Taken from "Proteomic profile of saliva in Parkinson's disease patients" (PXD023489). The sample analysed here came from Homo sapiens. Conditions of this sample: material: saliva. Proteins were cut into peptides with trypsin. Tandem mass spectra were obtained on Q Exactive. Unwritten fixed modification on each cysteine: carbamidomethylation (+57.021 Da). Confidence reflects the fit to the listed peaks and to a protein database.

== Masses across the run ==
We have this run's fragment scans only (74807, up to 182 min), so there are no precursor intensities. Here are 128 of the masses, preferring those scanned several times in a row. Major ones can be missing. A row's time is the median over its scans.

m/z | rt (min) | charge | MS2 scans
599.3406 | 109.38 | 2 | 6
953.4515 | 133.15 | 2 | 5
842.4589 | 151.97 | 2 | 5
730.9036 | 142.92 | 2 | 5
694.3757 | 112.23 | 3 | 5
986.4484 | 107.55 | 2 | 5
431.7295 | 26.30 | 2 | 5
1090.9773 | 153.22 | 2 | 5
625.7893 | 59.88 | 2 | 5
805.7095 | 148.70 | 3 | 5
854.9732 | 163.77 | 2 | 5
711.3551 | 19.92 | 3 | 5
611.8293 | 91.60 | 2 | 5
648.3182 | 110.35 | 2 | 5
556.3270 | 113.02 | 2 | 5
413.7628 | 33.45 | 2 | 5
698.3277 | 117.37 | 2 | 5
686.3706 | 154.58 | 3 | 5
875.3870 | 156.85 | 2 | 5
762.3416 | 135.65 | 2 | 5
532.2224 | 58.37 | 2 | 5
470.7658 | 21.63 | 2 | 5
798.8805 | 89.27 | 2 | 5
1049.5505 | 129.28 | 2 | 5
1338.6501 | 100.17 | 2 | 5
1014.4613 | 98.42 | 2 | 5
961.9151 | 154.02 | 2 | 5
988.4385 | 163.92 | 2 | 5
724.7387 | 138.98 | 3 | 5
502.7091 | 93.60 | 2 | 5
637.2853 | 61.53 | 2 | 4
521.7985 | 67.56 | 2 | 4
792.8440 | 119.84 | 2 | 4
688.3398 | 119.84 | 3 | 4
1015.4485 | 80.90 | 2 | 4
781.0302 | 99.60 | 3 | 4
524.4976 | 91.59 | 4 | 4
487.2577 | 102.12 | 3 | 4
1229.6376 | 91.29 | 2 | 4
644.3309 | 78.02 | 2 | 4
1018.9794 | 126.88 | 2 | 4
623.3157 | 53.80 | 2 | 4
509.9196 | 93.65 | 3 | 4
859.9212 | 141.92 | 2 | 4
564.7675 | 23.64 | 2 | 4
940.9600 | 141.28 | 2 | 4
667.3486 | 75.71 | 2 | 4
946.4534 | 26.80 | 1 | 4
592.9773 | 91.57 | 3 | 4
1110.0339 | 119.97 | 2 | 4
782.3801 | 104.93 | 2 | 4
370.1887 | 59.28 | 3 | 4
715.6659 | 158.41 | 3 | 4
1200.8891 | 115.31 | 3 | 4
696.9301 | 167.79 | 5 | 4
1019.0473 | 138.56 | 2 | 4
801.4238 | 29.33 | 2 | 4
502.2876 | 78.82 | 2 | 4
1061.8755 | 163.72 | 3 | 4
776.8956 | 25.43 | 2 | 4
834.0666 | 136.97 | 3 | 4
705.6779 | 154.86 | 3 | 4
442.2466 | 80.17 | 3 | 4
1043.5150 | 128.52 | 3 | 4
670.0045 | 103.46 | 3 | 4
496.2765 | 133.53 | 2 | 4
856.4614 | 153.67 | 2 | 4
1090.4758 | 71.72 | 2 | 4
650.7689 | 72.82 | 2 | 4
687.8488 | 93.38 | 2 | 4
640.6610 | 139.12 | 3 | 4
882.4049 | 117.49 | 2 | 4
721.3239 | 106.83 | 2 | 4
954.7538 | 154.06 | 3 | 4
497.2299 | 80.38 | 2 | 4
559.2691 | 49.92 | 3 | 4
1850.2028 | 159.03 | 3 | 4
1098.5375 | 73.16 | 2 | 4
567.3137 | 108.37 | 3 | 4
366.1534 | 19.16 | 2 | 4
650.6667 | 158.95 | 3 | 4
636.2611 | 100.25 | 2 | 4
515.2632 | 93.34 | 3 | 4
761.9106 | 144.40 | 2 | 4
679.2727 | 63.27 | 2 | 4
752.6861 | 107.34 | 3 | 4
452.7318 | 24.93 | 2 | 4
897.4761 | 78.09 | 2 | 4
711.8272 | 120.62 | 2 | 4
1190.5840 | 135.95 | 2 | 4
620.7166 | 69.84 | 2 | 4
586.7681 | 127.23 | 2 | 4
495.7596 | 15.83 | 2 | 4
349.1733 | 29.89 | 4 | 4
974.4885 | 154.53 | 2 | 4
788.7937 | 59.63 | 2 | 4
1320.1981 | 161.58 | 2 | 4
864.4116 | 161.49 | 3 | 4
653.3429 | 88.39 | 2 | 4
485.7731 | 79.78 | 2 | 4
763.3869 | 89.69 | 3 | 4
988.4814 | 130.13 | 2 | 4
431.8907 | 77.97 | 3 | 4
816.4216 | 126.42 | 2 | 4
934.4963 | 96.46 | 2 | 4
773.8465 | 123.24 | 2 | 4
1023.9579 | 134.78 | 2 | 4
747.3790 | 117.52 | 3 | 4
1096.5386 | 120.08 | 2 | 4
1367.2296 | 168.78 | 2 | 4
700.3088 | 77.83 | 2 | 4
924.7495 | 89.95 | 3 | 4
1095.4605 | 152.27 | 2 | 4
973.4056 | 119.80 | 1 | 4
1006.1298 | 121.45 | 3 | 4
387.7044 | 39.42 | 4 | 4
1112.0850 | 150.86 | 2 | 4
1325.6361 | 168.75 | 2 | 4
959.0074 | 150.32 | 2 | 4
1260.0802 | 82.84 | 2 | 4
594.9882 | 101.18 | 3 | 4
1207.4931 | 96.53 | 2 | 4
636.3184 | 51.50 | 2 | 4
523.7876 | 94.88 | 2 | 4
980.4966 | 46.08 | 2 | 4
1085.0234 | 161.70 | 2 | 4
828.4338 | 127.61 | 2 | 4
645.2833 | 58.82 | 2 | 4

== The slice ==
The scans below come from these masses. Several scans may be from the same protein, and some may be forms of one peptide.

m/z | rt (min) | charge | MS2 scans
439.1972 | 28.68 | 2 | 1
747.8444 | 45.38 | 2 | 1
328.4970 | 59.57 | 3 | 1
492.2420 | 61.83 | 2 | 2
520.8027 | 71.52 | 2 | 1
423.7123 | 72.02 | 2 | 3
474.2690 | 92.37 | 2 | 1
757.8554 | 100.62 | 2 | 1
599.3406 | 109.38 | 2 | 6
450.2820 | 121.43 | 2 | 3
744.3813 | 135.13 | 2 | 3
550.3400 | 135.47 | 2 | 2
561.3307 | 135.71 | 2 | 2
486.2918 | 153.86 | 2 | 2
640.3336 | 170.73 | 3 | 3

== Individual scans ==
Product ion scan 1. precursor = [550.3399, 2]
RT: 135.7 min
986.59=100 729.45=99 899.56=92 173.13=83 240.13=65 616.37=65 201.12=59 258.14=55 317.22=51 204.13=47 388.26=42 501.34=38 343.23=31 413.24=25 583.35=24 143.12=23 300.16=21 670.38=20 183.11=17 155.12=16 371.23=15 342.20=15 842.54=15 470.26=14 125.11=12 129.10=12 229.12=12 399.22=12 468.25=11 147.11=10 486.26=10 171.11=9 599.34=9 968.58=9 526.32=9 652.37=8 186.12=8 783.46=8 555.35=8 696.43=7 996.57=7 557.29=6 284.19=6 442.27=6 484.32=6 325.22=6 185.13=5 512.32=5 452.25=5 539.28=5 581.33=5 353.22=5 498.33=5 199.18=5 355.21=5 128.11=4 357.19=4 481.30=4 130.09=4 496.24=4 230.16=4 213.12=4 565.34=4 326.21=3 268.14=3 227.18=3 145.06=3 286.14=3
Assigned peaks:
147.11: y1
204.13: y2
317.22: y3
388.26: y4
501.34: y5
616.37: y6
729.45: y7
842.54: y8
899.56: y9
986.59: y10
201.12: b2
258.14: b3
371.23: b4
484.32: b5
599.34: b6
783.46: b8
129.10: y1-H2O
130.09: y1-NH3
186.12: y2-H2O
968.58: y10-H2O
183.11: b2-H2O
240.13: b3-H2O
353.22: b4-H2O
581.33: b6-H2O
173.13: a2
343.23: a4
143.12: int(GL-CO)
145.06: int(SG)
171.11: int(GL)
185.13: int(LA)
199.18: int(LL-CO)
227.18: int(LL)
229.12: int(LD)
300.16: int(DLA)
342.20: int(LLD)
399.22: int(GLLD)
413.24: int(LDLA)
Rank 1: LSGLLDLALGK
Posterior probability: 0.99
Source protein: Alpha-amylase 1A (AMY1A, P0DUB6)

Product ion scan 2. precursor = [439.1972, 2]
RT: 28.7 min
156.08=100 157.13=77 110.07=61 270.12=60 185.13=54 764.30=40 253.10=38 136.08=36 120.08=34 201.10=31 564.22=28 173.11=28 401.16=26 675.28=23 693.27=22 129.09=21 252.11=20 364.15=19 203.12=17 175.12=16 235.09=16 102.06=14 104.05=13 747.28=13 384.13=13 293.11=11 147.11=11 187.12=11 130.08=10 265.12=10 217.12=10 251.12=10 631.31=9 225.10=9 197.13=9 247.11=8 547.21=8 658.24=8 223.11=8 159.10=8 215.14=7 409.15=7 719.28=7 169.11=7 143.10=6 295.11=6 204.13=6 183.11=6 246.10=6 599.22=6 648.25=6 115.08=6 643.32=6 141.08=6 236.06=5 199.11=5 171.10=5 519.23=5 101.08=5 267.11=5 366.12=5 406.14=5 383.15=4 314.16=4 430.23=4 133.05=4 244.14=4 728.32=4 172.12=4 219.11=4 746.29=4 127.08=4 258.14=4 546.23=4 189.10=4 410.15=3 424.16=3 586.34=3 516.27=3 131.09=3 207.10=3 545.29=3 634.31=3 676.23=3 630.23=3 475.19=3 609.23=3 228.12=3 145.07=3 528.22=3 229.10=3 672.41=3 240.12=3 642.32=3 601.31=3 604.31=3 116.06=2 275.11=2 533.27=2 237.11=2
Assigned peaks:
270.12: y2
401.16: y3
564.22: y4
693.27: y5
764.30: y6
185.13: b2
252.11: y2-H2O
383.15: y3-H2O
384.13: y3-NH3
746.29: y6-H2O
747.28: y6-NH3
157.13: a2
364.15: int(AEY)
406.14: int(EYM-H2O)
409.15: int(YMN)
424.16: int(EYM)
102.06: immonium E
104.05: immonium M
110.07: immonium H
136.08: immonium Y
Rank 1: IAEYMNH
Posterior probability: 0.99
Source protein: Alpha-amylase 1A (AMY1A, P0DUB6) (or a close relative)

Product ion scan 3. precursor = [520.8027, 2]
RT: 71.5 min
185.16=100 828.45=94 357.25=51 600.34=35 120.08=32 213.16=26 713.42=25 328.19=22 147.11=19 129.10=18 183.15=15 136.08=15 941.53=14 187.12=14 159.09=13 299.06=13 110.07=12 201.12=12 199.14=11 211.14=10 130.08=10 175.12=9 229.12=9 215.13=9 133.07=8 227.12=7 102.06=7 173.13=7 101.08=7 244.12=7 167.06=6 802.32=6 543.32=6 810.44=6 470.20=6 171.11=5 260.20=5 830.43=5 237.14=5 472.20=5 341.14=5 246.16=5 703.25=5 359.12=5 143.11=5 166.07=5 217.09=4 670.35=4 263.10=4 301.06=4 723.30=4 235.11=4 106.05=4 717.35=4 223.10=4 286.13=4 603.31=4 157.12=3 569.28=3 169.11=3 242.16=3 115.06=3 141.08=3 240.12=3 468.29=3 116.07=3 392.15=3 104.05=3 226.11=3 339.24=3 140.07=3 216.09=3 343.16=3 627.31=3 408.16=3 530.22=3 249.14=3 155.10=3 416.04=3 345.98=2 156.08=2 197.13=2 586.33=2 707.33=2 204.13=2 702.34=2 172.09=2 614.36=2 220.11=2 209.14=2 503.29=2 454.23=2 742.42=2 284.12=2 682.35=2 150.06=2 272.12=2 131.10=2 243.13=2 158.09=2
Assigned peaks:
147.11: y1
260.20: y2
357.25: y3
543.32: y5
600.34: y6
713.42: y7
828.45: y8
941.53: y9
328.19: b3
339.24: y3-H2O
810.44: y8-H2O
185.16: a2
201.12: int(ID-CO)
229.12: int(ID)
284.12: int(GEP)
343.16: int(DLGG)
102.06: immonium E
Rank 1: VIDLGGEPIK
Posterior probability: 0.99
Source protein: Alpha-amylase 1A (AMY1A, P0DUB6) (or a close relative)

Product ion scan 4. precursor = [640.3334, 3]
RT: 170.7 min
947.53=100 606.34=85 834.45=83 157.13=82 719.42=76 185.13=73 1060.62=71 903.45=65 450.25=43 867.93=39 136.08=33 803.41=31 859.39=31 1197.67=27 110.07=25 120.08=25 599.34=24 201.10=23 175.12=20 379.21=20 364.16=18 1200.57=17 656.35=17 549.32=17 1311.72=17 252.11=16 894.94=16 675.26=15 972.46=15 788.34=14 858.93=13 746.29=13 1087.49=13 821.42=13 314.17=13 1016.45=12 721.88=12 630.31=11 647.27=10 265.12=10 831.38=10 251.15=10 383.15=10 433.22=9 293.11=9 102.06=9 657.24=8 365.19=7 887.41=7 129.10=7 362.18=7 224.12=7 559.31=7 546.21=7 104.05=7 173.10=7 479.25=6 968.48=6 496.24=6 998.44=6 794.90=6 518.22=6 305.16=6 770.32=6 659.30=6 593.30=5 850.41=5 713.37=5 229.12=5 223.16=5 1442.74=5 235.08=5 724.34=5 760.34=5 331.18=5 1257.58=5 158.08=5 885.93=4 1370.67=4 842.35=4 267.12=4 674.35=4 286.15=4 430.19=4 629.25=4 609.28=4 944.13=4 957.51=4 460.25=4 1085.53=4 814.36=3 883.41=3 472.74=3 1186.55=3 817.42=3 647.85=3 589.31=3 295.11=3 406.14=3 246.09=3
Assigned peaks:
175.12: y1
379.21: y3
450.25: y4
549.32: y5
606.34: y6
719.42: y7
834.45: y8
947.53: y9
1060.62: y10
1197.67: y11
599.34: y11²⁺
1311.72: y12
721.88: y13²⁺
803.41: y14²⁺
867.93: y15²⁺
903.45: y16²⁺
185.13: b2
314.17: b3
430.19: b7²⁺
972.46: b8
1085.53: b9
1200.57: b10
1370.67: b12
305.16: y2-NH3
362.18: y3-NH3
433.22: y4-NH3
589.31: y6-NH3
817.42: y8-NH3
647.85: y12-NH3²⁺
713.37: y13-NH3²⁺
794.90: y14-NH3²⁺
858.93: y15-H2O²⁺
894.94: y16-NH3²⁺
842.35: b7-NH3
157.13: a2
223.16: int(HL-CO)
229.12: int(ID)
246.09: int(MN)
251.15: int(HL)
265.12: int(EY-CO)
267.12: int(YM-CO)
293.11: int(EY)
295.11: int(YM)
383.15: int(MNH)
546.21: int(YMNH)
102.06: immonium E
104.05: immonium M
110.07: immonium H
120.08: immonium F
136.08: immonium Y
Rank 1: IAEYMNHLIDIGVAGFR
Posterior probability: 0.99
Source protein: Alpha-amylase 1A (AMY1A, P0DUB6) (or a close relative)

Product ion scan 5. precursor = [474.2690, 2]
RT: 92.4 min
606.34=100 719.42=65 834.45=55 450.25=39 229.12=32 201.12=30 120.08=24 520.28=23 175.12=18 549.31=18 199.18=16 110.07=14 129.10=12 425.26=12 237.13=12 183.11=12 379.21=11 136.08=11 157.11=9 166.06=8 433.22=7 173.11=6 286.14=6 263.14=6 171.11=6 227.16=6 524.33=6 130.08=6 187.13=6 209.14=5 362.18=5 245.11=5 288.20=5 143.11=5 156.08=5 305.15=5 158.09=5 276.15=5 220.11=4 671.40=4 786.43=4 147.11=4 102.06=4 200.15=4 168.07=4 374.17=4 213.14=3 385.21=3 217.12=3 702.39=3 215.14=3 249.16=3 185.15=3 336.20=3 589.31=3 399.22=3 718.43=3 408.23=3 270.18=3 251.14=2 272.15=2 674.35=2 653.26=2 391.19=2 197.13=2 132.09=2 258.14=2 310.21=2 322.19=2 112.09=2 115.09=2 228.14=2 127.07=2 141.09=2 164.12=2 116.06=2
Against scan 4, the neutral mass is about 971.45 Da lighter. Recurring here: that scan's y1, y3, y4, y5, y6, y7 and y8. Shifted by that mass: scan 4's b10 to 229.12 (b2 here), b12 to 399.22 (b4 here).
Assigned peaks:
175.12: y1
322.19: y2
379.21: y3
450.25: y4
549.31: y5
606.34: y6
719.42: y7
834.45: y8
229.12: b2
399.22: b4
158.09: y1-NH3
362.18: y3-NH3
433.22: y4-NH3
589.31: y6-NH3
702.39: y7-NH3
201.12: a2
171.11: int(IG)
228.14: int(GVA)
270.18: int(IGV)
286.14: int(DIG)
385.21: int(DIGV)
120.08: immonium F
Rank 1: IDIGVAGFR
Posterior probability: 0.99
Source protein: Alpha-amylase 1A (AMY1A, P0DUB6) (or a close relative)

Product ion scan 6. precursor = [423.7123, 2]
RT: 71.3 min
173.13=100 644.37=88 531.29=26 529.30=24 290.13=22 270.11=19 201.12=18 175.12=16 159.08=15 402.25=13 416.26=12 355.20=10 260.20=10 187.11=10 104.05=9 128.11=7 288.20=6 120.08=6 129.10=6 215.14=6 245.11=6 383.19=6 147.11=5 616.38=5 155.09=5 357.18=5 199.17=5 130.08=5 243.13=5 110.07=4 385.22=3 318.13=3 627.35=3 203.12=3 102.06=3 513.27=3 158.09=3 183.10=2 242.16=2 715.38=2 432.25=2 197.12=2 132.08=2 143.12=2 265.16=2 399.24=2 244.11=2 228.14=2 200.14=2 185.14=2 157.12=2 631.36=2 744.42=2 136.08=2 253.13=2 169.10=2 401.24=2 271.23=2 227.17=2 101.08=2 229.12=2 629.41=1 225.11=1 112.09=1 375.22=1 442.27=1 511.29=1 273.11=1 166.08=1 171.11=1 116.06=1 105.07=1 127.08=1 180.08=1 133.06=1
Assigned peaks:
147.11: y1
260.20: y2
375.22: y3
432.25: y4
529.30: y5
265.16: y5²⁺
715.38: y6
318.13: b2
511.29: y5-H2O
290.13: a2
104.05: immonium M
Rank 1: MWPGDIK
Posterior probability: 0.90
Source protein: Alpha-amylase 1A (AMY1A, P0DUB6) (or a close relative)

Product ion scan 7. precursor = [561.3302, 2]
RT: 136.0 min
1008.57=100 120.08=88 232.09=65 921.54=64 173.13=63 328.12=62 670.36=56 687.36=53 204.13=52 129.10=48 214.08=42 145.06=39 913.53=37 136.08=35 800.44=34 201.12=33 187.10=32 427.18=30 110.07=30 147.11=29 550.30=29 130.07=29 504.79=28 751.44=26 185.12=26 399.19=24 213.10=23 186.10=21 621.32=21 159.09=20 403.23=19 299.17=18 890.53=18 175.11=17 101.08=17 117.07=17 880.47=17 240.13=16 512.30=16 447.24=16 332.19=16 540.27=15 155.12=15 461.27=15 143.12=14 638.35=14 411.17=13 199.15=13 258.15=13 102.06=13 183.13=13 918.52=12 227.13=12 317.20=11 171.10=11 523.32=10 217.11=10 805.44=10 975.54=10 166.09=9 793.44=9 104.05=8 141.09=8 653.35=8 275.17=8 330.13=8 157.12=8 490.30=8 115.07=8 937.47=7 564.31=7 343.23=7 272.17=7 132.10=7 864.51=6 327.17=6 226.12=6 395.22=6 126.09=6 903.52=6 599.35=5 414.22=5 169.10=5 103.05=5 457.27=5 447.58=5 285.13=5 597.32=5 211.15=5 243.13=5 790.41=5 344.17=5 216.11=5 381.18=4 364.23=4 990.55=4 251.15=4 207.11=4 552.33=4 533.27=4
Assigned peaks: none
Rank 1: unassigned

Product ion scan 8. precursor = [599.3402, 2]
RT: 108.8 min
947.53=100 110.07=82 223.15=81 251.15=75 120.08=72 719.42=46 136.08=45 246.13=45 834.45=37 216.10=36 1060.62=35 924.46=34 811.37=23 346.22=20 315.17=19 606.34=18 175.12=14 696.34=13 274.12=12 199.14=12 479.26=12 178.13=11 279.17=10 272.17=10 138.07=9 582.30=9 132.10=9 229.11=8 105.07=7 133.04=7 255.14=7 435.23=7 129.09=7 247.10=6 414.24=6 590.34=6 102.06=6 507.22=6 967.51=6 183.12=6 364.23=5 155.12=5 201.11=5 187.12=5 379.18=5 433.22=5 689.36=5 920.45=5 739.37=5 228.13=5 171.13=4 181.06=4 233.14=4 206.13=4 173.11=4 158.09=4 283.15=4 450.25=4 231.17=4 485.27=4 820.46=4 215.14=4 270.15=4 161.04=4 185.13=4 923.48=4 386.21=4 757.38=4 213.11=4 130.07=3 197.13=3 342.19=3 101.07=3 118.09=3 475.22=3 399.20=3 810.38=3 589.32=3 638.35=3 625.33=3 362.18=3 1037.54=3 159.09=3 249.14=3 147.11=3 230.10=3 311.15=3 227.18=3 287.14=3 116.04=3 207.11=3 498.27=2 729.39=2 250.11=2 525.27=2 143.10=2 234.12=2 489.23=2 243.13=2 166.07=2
Against scan 5, this peptide measures about 250.14 Da heavier. Recurring here: that scan's y1, y4, y6, y7 and y8. Shifted by that mass: scan 5's b2 to 479.26 (b4 here).
Assigned peaks:
175.12: y1
450.25: y4
606.34: y6
719.42: y7
834.45: y8
947.53: y9
1060.62: y10
251.15: b2
364.23: b3
479.26: b4
158.09: y1-NH3
362.18: y3-NH3
433.22: y4-NH3
233.14: b2-H2O
346.22: b3-H2O
590.34: parent-H2O²⁺
227.18: int(LI)
110.07: immonium H
120.08: immonium F
Rank 1: HLIDIGVAGFR
Posterior probability: 0.99
Source protein: Alpha-amylase 1A (AMY1A, P0DUB6) (or a close relative)

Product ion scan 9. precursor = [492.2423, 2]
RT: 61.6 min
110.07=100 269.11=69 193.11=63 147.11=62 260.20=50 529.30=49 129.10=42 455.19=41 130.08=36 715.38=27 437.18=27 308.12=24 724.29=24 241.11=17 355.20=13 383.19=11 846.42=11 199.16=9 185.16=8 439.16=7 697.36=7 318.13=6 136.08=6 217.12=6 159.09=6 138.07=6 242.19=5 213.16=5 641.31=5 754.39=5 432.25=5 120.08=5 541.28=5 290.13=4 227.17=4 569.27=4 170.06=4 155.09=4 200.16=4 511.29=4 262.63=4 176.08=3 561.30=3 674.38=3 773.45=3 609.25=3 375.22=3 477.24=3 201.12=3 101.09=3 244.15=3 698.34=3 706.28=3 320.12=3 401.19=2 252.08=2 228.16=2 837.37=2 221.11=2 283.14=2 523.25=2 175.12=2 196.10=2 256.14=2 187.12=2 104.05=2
Compared with scan 6, this peptide measures about 137.06 Da heavier. Shared peaks include scan 6's y1, y2, y3, y4, y5 and y6. Shifted by that mass: scan 6's b2 to 455.19 (b3 here).
Assigned peaks:
147.11: y1
260.20: y2
375.22: y3
432.25: y4
529.30: y5
715.38: y6
846.42: y7
269.11: b2
455.19: b3
609.25: b5
724.29: b6
837.37: b7
129.10: y1-H2O
130.08: y1-NH3
511.29: y5-H2O
256.14: y5-H2O²⁺
697.36: y6-H2O
437.18: b3-H2O
706.28: b6-H2O
241.11: a2
290.13: int(MW-CO)
318.13: int(MW)
383.19: int(PGDI)
104.05: immonium M
110.07: immonium H
Rank 1: HMWPGDIK
Posterior probability: 0.99
Source protein: Alpha-amylase 1A (AMY1A, P0DUB6) (or a close relative)

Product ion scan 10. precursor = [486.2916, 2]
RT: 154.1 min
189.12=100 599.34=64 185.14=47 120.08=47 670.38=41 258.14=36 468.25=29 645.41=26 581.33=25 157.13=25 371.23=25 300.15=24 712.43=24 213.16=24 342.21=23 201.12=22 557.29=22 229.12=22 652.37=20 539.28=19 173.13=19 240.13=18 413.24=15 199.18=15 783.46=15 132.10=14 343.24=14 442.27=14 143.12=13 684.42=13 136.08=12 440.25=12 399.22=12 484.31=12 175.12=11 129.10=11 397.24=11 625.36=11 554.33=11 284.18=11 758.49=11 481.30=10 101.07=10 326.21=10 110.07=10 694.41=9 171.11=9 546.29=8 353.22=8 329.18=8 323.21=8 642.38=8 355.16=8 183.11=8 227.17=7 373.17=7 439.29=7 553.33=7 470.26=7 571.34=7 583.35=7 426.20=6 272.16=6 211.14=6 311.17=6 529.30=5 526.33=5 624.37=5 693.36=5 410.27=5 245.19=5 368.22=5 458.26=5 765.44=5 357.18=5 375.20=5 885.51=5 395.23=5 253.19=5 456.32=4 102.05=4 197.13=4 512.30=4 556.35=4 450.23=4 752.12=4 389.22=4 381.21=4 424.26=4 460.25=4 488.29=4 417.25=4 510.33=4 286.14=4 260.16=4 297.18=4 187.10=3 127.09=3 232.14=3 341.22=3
Against scan 1, this peptide measures about 128.10 Da lighter. Shared peaks include scan 1's b2, b3, b4, b5, b6 and b8. Moved by the same mass: that scan's y3 to 189.12 (y2 here), y4 to 260.16 (y3 here).
Assigned peaks:
189.12: y2
260.16: y3
201.12: b2
258.14: b3
371.23: b4
484.31: b5
599.34: b6
712.43: b7
783.46: b8
171.11: y2-H2O
470.26: y5-H2O
183.11: b2-H2O
240.13: b3-H2O
353.22: b4-H2O
581.33: b6-H2O
694.41: b7-H2O
173.13: a2
456.32: a5
571.34: a6
300.15: int(DLA)
399.22: int(GLLD)
413.24: int(LDLA)
Rank 1: LSGLLDLALG
Posterior probability: 0.99
Source protein: Alpha-amylase 1A (AMY1A, P0DUB6)

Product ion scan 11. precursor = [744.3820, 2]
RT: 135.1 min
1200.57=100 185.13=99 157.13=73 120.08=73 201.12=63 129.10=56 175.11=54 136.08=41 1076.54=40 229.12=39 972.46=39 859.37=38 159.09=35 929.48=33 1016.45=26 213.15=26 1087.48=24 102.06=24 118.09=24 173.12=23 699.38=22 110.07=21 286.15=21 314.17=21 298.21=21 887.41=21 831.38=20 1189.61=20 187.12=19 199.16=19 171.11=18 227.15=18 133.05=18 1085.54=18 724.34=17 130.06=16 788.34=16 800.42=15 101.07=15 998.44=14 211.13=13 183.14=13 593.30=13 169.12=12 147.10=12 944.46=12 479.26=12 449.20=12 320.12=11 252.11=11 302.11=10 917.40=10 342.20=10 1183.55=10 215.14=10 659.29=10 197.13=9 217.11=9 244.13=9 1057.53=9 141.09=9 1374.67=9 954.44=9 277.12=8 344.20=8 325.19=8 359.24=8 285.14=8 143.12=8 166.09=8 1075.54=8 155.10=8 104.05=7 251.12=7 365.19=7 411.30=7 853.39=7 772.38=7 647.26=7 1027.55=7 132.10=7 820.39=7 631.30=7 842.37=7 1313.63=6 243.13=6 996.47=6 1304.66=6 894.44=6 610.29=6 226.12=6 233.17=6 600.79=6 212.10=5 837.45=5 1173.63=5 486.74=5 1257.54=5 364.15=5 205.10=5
Compared with scan 4, this peptide measures about 431.23 Da lighter. Recurring here: scan 4's b3, b8, b9 and b10. Shifted by that mass: that scan's y5 to 118.09 (y1 here), y6 to 175.11 (y2 here).
Assigned peaks:
118.09: y1
175.11: y2
1374.67: y12
314.17: b3
859.37: b7
972.46: b8
486.74: b8²⁺
1085.54: b9
1200.57: b10
600.79: b10²⁺
1313.63: b11
842.37: b7-NH3
954.44: b8-H2O
1183.55: b10-NH3
831.38: a7
944.46: a8
342.20: int(LID)
364.15: int(AEY)
365.19: int(NHL)
479.26: int(HLID)
102.06: immonium E
104.05: immonium M
110.07: immonium H
136.08: immonium Y
Rank 1: IAEYMNHLIDIGV
Posterior probability: 0.99
Source protein: Alpha-amylase 1A (AMY1A, P0DUB6) (or a close relative)

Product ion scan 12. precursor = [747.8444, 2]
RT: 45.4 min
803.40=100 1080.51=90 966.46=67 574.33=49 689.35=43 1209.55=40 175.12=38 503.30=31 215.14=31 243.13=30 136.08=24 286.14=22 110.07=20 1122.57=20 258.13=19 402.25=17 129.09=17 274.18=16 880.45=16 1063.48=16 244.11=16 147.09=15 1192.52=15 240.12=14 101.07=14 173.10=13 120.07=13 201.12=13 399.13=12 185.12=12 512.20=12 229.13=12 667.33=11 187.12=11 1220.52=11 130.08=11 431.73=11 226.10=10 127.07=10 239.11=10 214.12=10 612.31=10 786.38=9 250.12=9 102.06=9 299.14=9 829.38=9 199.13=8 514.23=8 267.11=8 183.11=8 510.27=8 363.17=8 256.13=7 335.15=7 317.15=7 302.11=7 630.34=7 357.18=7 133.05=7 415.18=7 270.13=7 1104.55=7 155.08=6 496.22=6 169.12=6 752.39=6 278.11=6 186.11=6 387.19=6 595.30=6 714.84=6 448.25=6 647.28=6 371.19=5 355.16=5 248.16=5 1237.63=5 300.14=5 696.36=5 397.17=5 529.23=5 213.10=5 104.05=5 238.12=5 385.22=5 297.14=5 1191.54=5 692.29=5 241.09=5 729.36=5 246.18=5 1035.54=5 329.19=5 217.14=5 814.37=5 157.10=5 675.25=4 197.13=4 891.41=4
Assigned peaks:
175.12: y1
402.25: y3
503.30: y4
574.33: y5
689.35: y6
803.40: y7
966.46: y8
1080.51: y9
1209.55: y10
286.14: b3
415.18: b4
529.23: b5
692.29: b6
385.22: y3-NH3
786.38: y7-NH3
1063.48: y9-NH3
1191.54: y10-H2O
1192.52: y10-NH3
397.17: b4-H2O
512.20: b5-NH3
675.25: b6-NH3
387.19: a4
250.12: int(NY-CO)
278.11: int(NY)
357.18: int(IEN)
101.07: immonium Q
102.06: immonium E
136.08: immonium Y
Rank 1: GDIENYNDATQVR
Posterior probability: 0.99
Source protein: Alpha-amylase 1A (AMY1A, P0DUB6) (or a close relative)

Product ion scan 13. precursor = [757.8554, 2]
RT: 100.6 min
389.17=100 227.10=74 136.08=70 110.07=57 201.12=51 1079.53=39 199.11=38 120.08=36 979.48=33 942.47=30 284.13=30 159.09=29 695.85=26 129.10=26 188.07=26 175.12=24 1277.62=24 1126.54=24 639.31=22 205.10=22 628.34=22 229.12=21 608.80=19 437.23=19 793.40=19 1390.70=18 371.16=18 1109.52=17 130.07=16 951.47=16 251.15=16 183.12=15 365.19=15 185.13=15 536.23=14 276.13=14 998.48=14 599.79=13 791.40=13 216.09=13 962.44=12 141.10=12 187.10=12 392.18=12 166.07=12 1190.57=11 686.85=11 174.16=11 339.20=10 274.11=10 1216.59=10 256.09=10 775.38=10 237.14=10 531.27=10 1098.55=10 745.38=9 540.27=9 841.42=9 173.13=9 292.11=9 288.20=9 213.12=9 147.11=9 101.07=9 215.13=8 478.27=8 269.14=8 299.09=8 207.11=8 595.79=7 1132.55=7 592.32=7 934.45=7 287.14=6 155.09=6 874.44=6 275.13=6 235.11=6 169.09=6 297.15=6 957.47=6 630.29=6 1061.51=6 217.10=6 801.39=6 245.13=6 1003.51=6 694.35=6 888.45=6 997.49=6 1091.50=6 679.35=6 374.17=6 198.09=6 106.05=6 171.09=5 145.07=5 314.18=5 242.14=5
Assigned peaks:
106.05: y1
292.11: y3
389.17: y4
536.23: y5
251.15: b2
365.19: b3
478.27: b4
592.32: b5
679.35: b6
793.40: b7
979.48: b8
1126.54: b9
274.11: y3-H2O
371.16: y4-H2O
775.38: b7-H2O
962.44: b8-NH3
1109.52: b9-NH3
951.47: a8
1098.55: a9
284.13: int(PEG)
374.17: int(FPE)
110.07: immonium H
120.08: immonium F
159.09: immonium W
Rank 1: LHNLNSNWFPEGS
Posterior probability: 0.99
Source protein: Alpha-amylase 1A (AMY1A, P0DUB6)

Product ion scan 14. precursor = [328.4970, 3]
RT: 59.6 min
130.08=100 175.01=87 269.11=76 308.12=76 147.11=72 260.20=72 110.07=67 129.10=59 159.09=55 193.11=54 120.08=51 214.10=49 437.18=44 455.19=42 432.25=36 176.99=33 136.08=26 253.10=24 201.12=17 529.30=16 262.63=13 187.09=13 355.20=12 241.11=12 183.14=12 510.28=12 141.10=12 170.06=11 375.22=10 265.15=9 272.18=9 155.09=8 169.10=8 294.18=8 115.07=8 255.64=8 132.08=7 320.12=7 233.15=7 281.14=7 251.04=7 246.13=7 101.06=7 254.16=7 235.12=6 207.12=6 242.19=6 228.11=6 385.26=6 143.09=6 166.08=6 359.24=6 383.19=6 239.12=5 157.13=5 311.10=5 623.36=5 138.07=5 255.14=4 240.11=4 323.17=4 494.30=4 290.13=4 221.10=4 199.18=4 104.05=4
The same neutral mass as scan 9, at another charge, but 2 min earlier. The peaks in common include that scan's b2, b3, y1, y2, y3, y4 and y5.
Assigned peaks:
147.11: y1
260.20: y2
375.22: y3
432.25: y4
529.30: y5
265.15: y5²⁺
269.11: b2
455.19: b3
129.10: y1-H2O
437.18: b3-H2O
241.11: a2
383.19: int(PGDI)
104.05: immonium M
110.07: immonium H
159.09: immonium W
Rank 1: HMWPGDIK
Posterior probability: 0.99
Source protein: Alpha-amylase 1A (AMY1A, P0DUB6) (or a close relative)

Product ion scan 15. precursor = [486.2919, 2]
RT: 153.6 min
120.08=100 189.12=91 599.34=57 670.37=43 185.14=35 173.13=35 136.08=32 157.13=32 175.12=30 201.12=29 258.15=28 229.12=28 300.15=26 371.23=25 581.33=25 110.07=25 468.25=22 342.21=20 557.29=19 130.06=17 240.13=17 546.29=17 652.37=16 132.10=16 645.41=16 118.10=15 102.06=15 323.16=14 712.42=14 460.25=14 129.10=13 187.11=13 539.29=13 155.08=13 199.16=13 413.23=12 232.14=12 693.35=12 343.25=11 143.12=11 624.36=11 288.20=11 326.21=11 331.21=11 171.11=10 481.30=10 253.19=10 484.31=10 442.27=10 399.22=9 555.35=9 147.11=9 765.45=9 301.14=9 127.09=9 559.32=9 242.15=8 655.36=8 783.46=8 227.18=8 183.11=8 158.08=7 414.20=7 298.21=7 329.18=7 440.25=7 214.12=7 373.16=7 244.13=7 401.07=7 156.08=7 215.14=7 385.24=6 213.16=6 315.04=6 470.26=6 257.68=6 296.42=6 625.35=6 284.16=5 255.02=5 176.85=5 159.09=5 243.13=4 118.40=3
Same precursor as scan 10. The peaks in common include that scan's b2, b3, b4, b5, b6, b7, b8 and y2.
Assigned peaks:
189.12: y2
201.12: b2
258.15: b3
371.23: b4
484.31: b5
599.34: b6
712.42: b7
783.46: b8
171.11: y2-H2O
242.15: y3-H2O
470.26: y5-H2O
183.11: b2-H2O
240.13: b3-H2O
581.33: b6-H2O
765.45: b8-H2O
173.13: a2
298.21: int(LAL)
300.15: int(DLA)
399.22: int(GLLD)
Rank 1: LSGLLDLALG
Posterior probability: 0.99
Source protein: Alpha-amylase 1A (AMY1A, P0DUB6)

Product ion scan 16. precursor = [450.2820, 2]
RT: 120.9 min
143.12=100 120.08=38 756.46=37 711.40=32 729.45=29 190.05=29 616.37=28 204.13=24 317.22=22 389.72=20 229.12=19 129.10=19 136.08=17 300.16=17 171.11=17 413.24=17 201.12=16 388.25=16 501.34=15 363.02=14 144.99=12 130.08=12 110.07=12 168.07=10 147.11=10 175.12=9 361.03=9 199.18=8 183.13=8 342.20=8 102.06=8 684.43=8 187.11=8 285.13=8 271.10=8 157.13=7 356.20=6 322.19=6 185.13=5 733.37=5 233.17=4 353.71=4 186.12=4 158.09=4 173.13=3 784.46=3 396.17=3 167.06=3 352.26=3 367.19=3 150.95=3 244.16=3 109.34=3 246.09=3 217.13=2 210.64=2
Against scan 1, this peptide measures about 200.12 Da lighter. The peaks in common include scan 1's y1, y2, y3, y4, y5, y6 and y7. Shifted by that mass: scan 1's b4 to 171.11 (b2 here).
Assigned peaks:
147.11: y1
204.13: y2
317.22: y3
388.25: y4
501.34: y5
616.37: y6
729.45: y7
171.11: b2
129.10: y1-H2O
186.12: y2-H2O
187.11: y2-NH3
143.12: a2
300.16: int(DLA)
342.20: int(LLD)
413.24: int(LDLA)
Rank 1: GLLDLALGK
Posterior probability: 0.99
Source protein: Alpha-amylase 1A (AMY1A, P0DUB6)

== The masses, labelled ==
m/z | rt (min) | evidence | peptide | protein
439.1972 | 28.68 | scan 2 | IAEYMNH | AMY1A (or a close relative)
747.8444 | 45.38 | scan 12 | GDIENYNDATQVR | AMY1A (or a close relative)
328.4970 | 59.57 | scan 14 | HMWPGDIK | AMY1A (or a close relative)
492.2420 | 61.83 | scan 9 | HMWPGDIK | AMY1A (or a close relative)
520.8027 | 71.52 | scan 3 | VIDLGGEPIK | AMY1A (or a close relative)
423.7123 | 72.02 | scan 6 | MWPGDIK | AMY1A (or a close relative)
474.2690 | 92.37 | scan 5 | IDIGVAGFR | AMY1A (or a close relative)
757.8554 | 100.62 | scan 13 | LHNLNSNWFPEGS | AMY1A
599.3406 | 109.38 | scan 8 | HLIDIGVAGFR | AMY1A (or a close relative)
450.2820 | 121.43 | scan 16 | GLLDLALGK | AMY1A
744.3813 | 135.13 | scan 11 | IAEYMNHLIDIGV | AMY1A (or a close relative)
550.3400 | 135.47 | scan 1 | LSGLLDLALGK | AMY1A
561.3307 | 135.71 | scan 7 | unlabelled | -
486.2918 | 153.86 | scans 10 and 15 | LSGLLDLALG | AMY1A
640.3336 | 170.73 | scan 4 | IAEYMNHLIDIGVAGFR | AMY1A (or a close relative)

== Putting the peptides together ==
- Scans 1, 2, 3, 4, 5, 6, 8, 9, 10, 11, 12, 13, 14, 15 and 16: 13 peptides of Alpha-amylase 1A (AMY1A, P0DUB6). These scans cover residues 161-173, 177-187, 194-210, 216-223, 229-241 and 249-258 of its 511 residues. 9 of the peptides could also come from a close relative.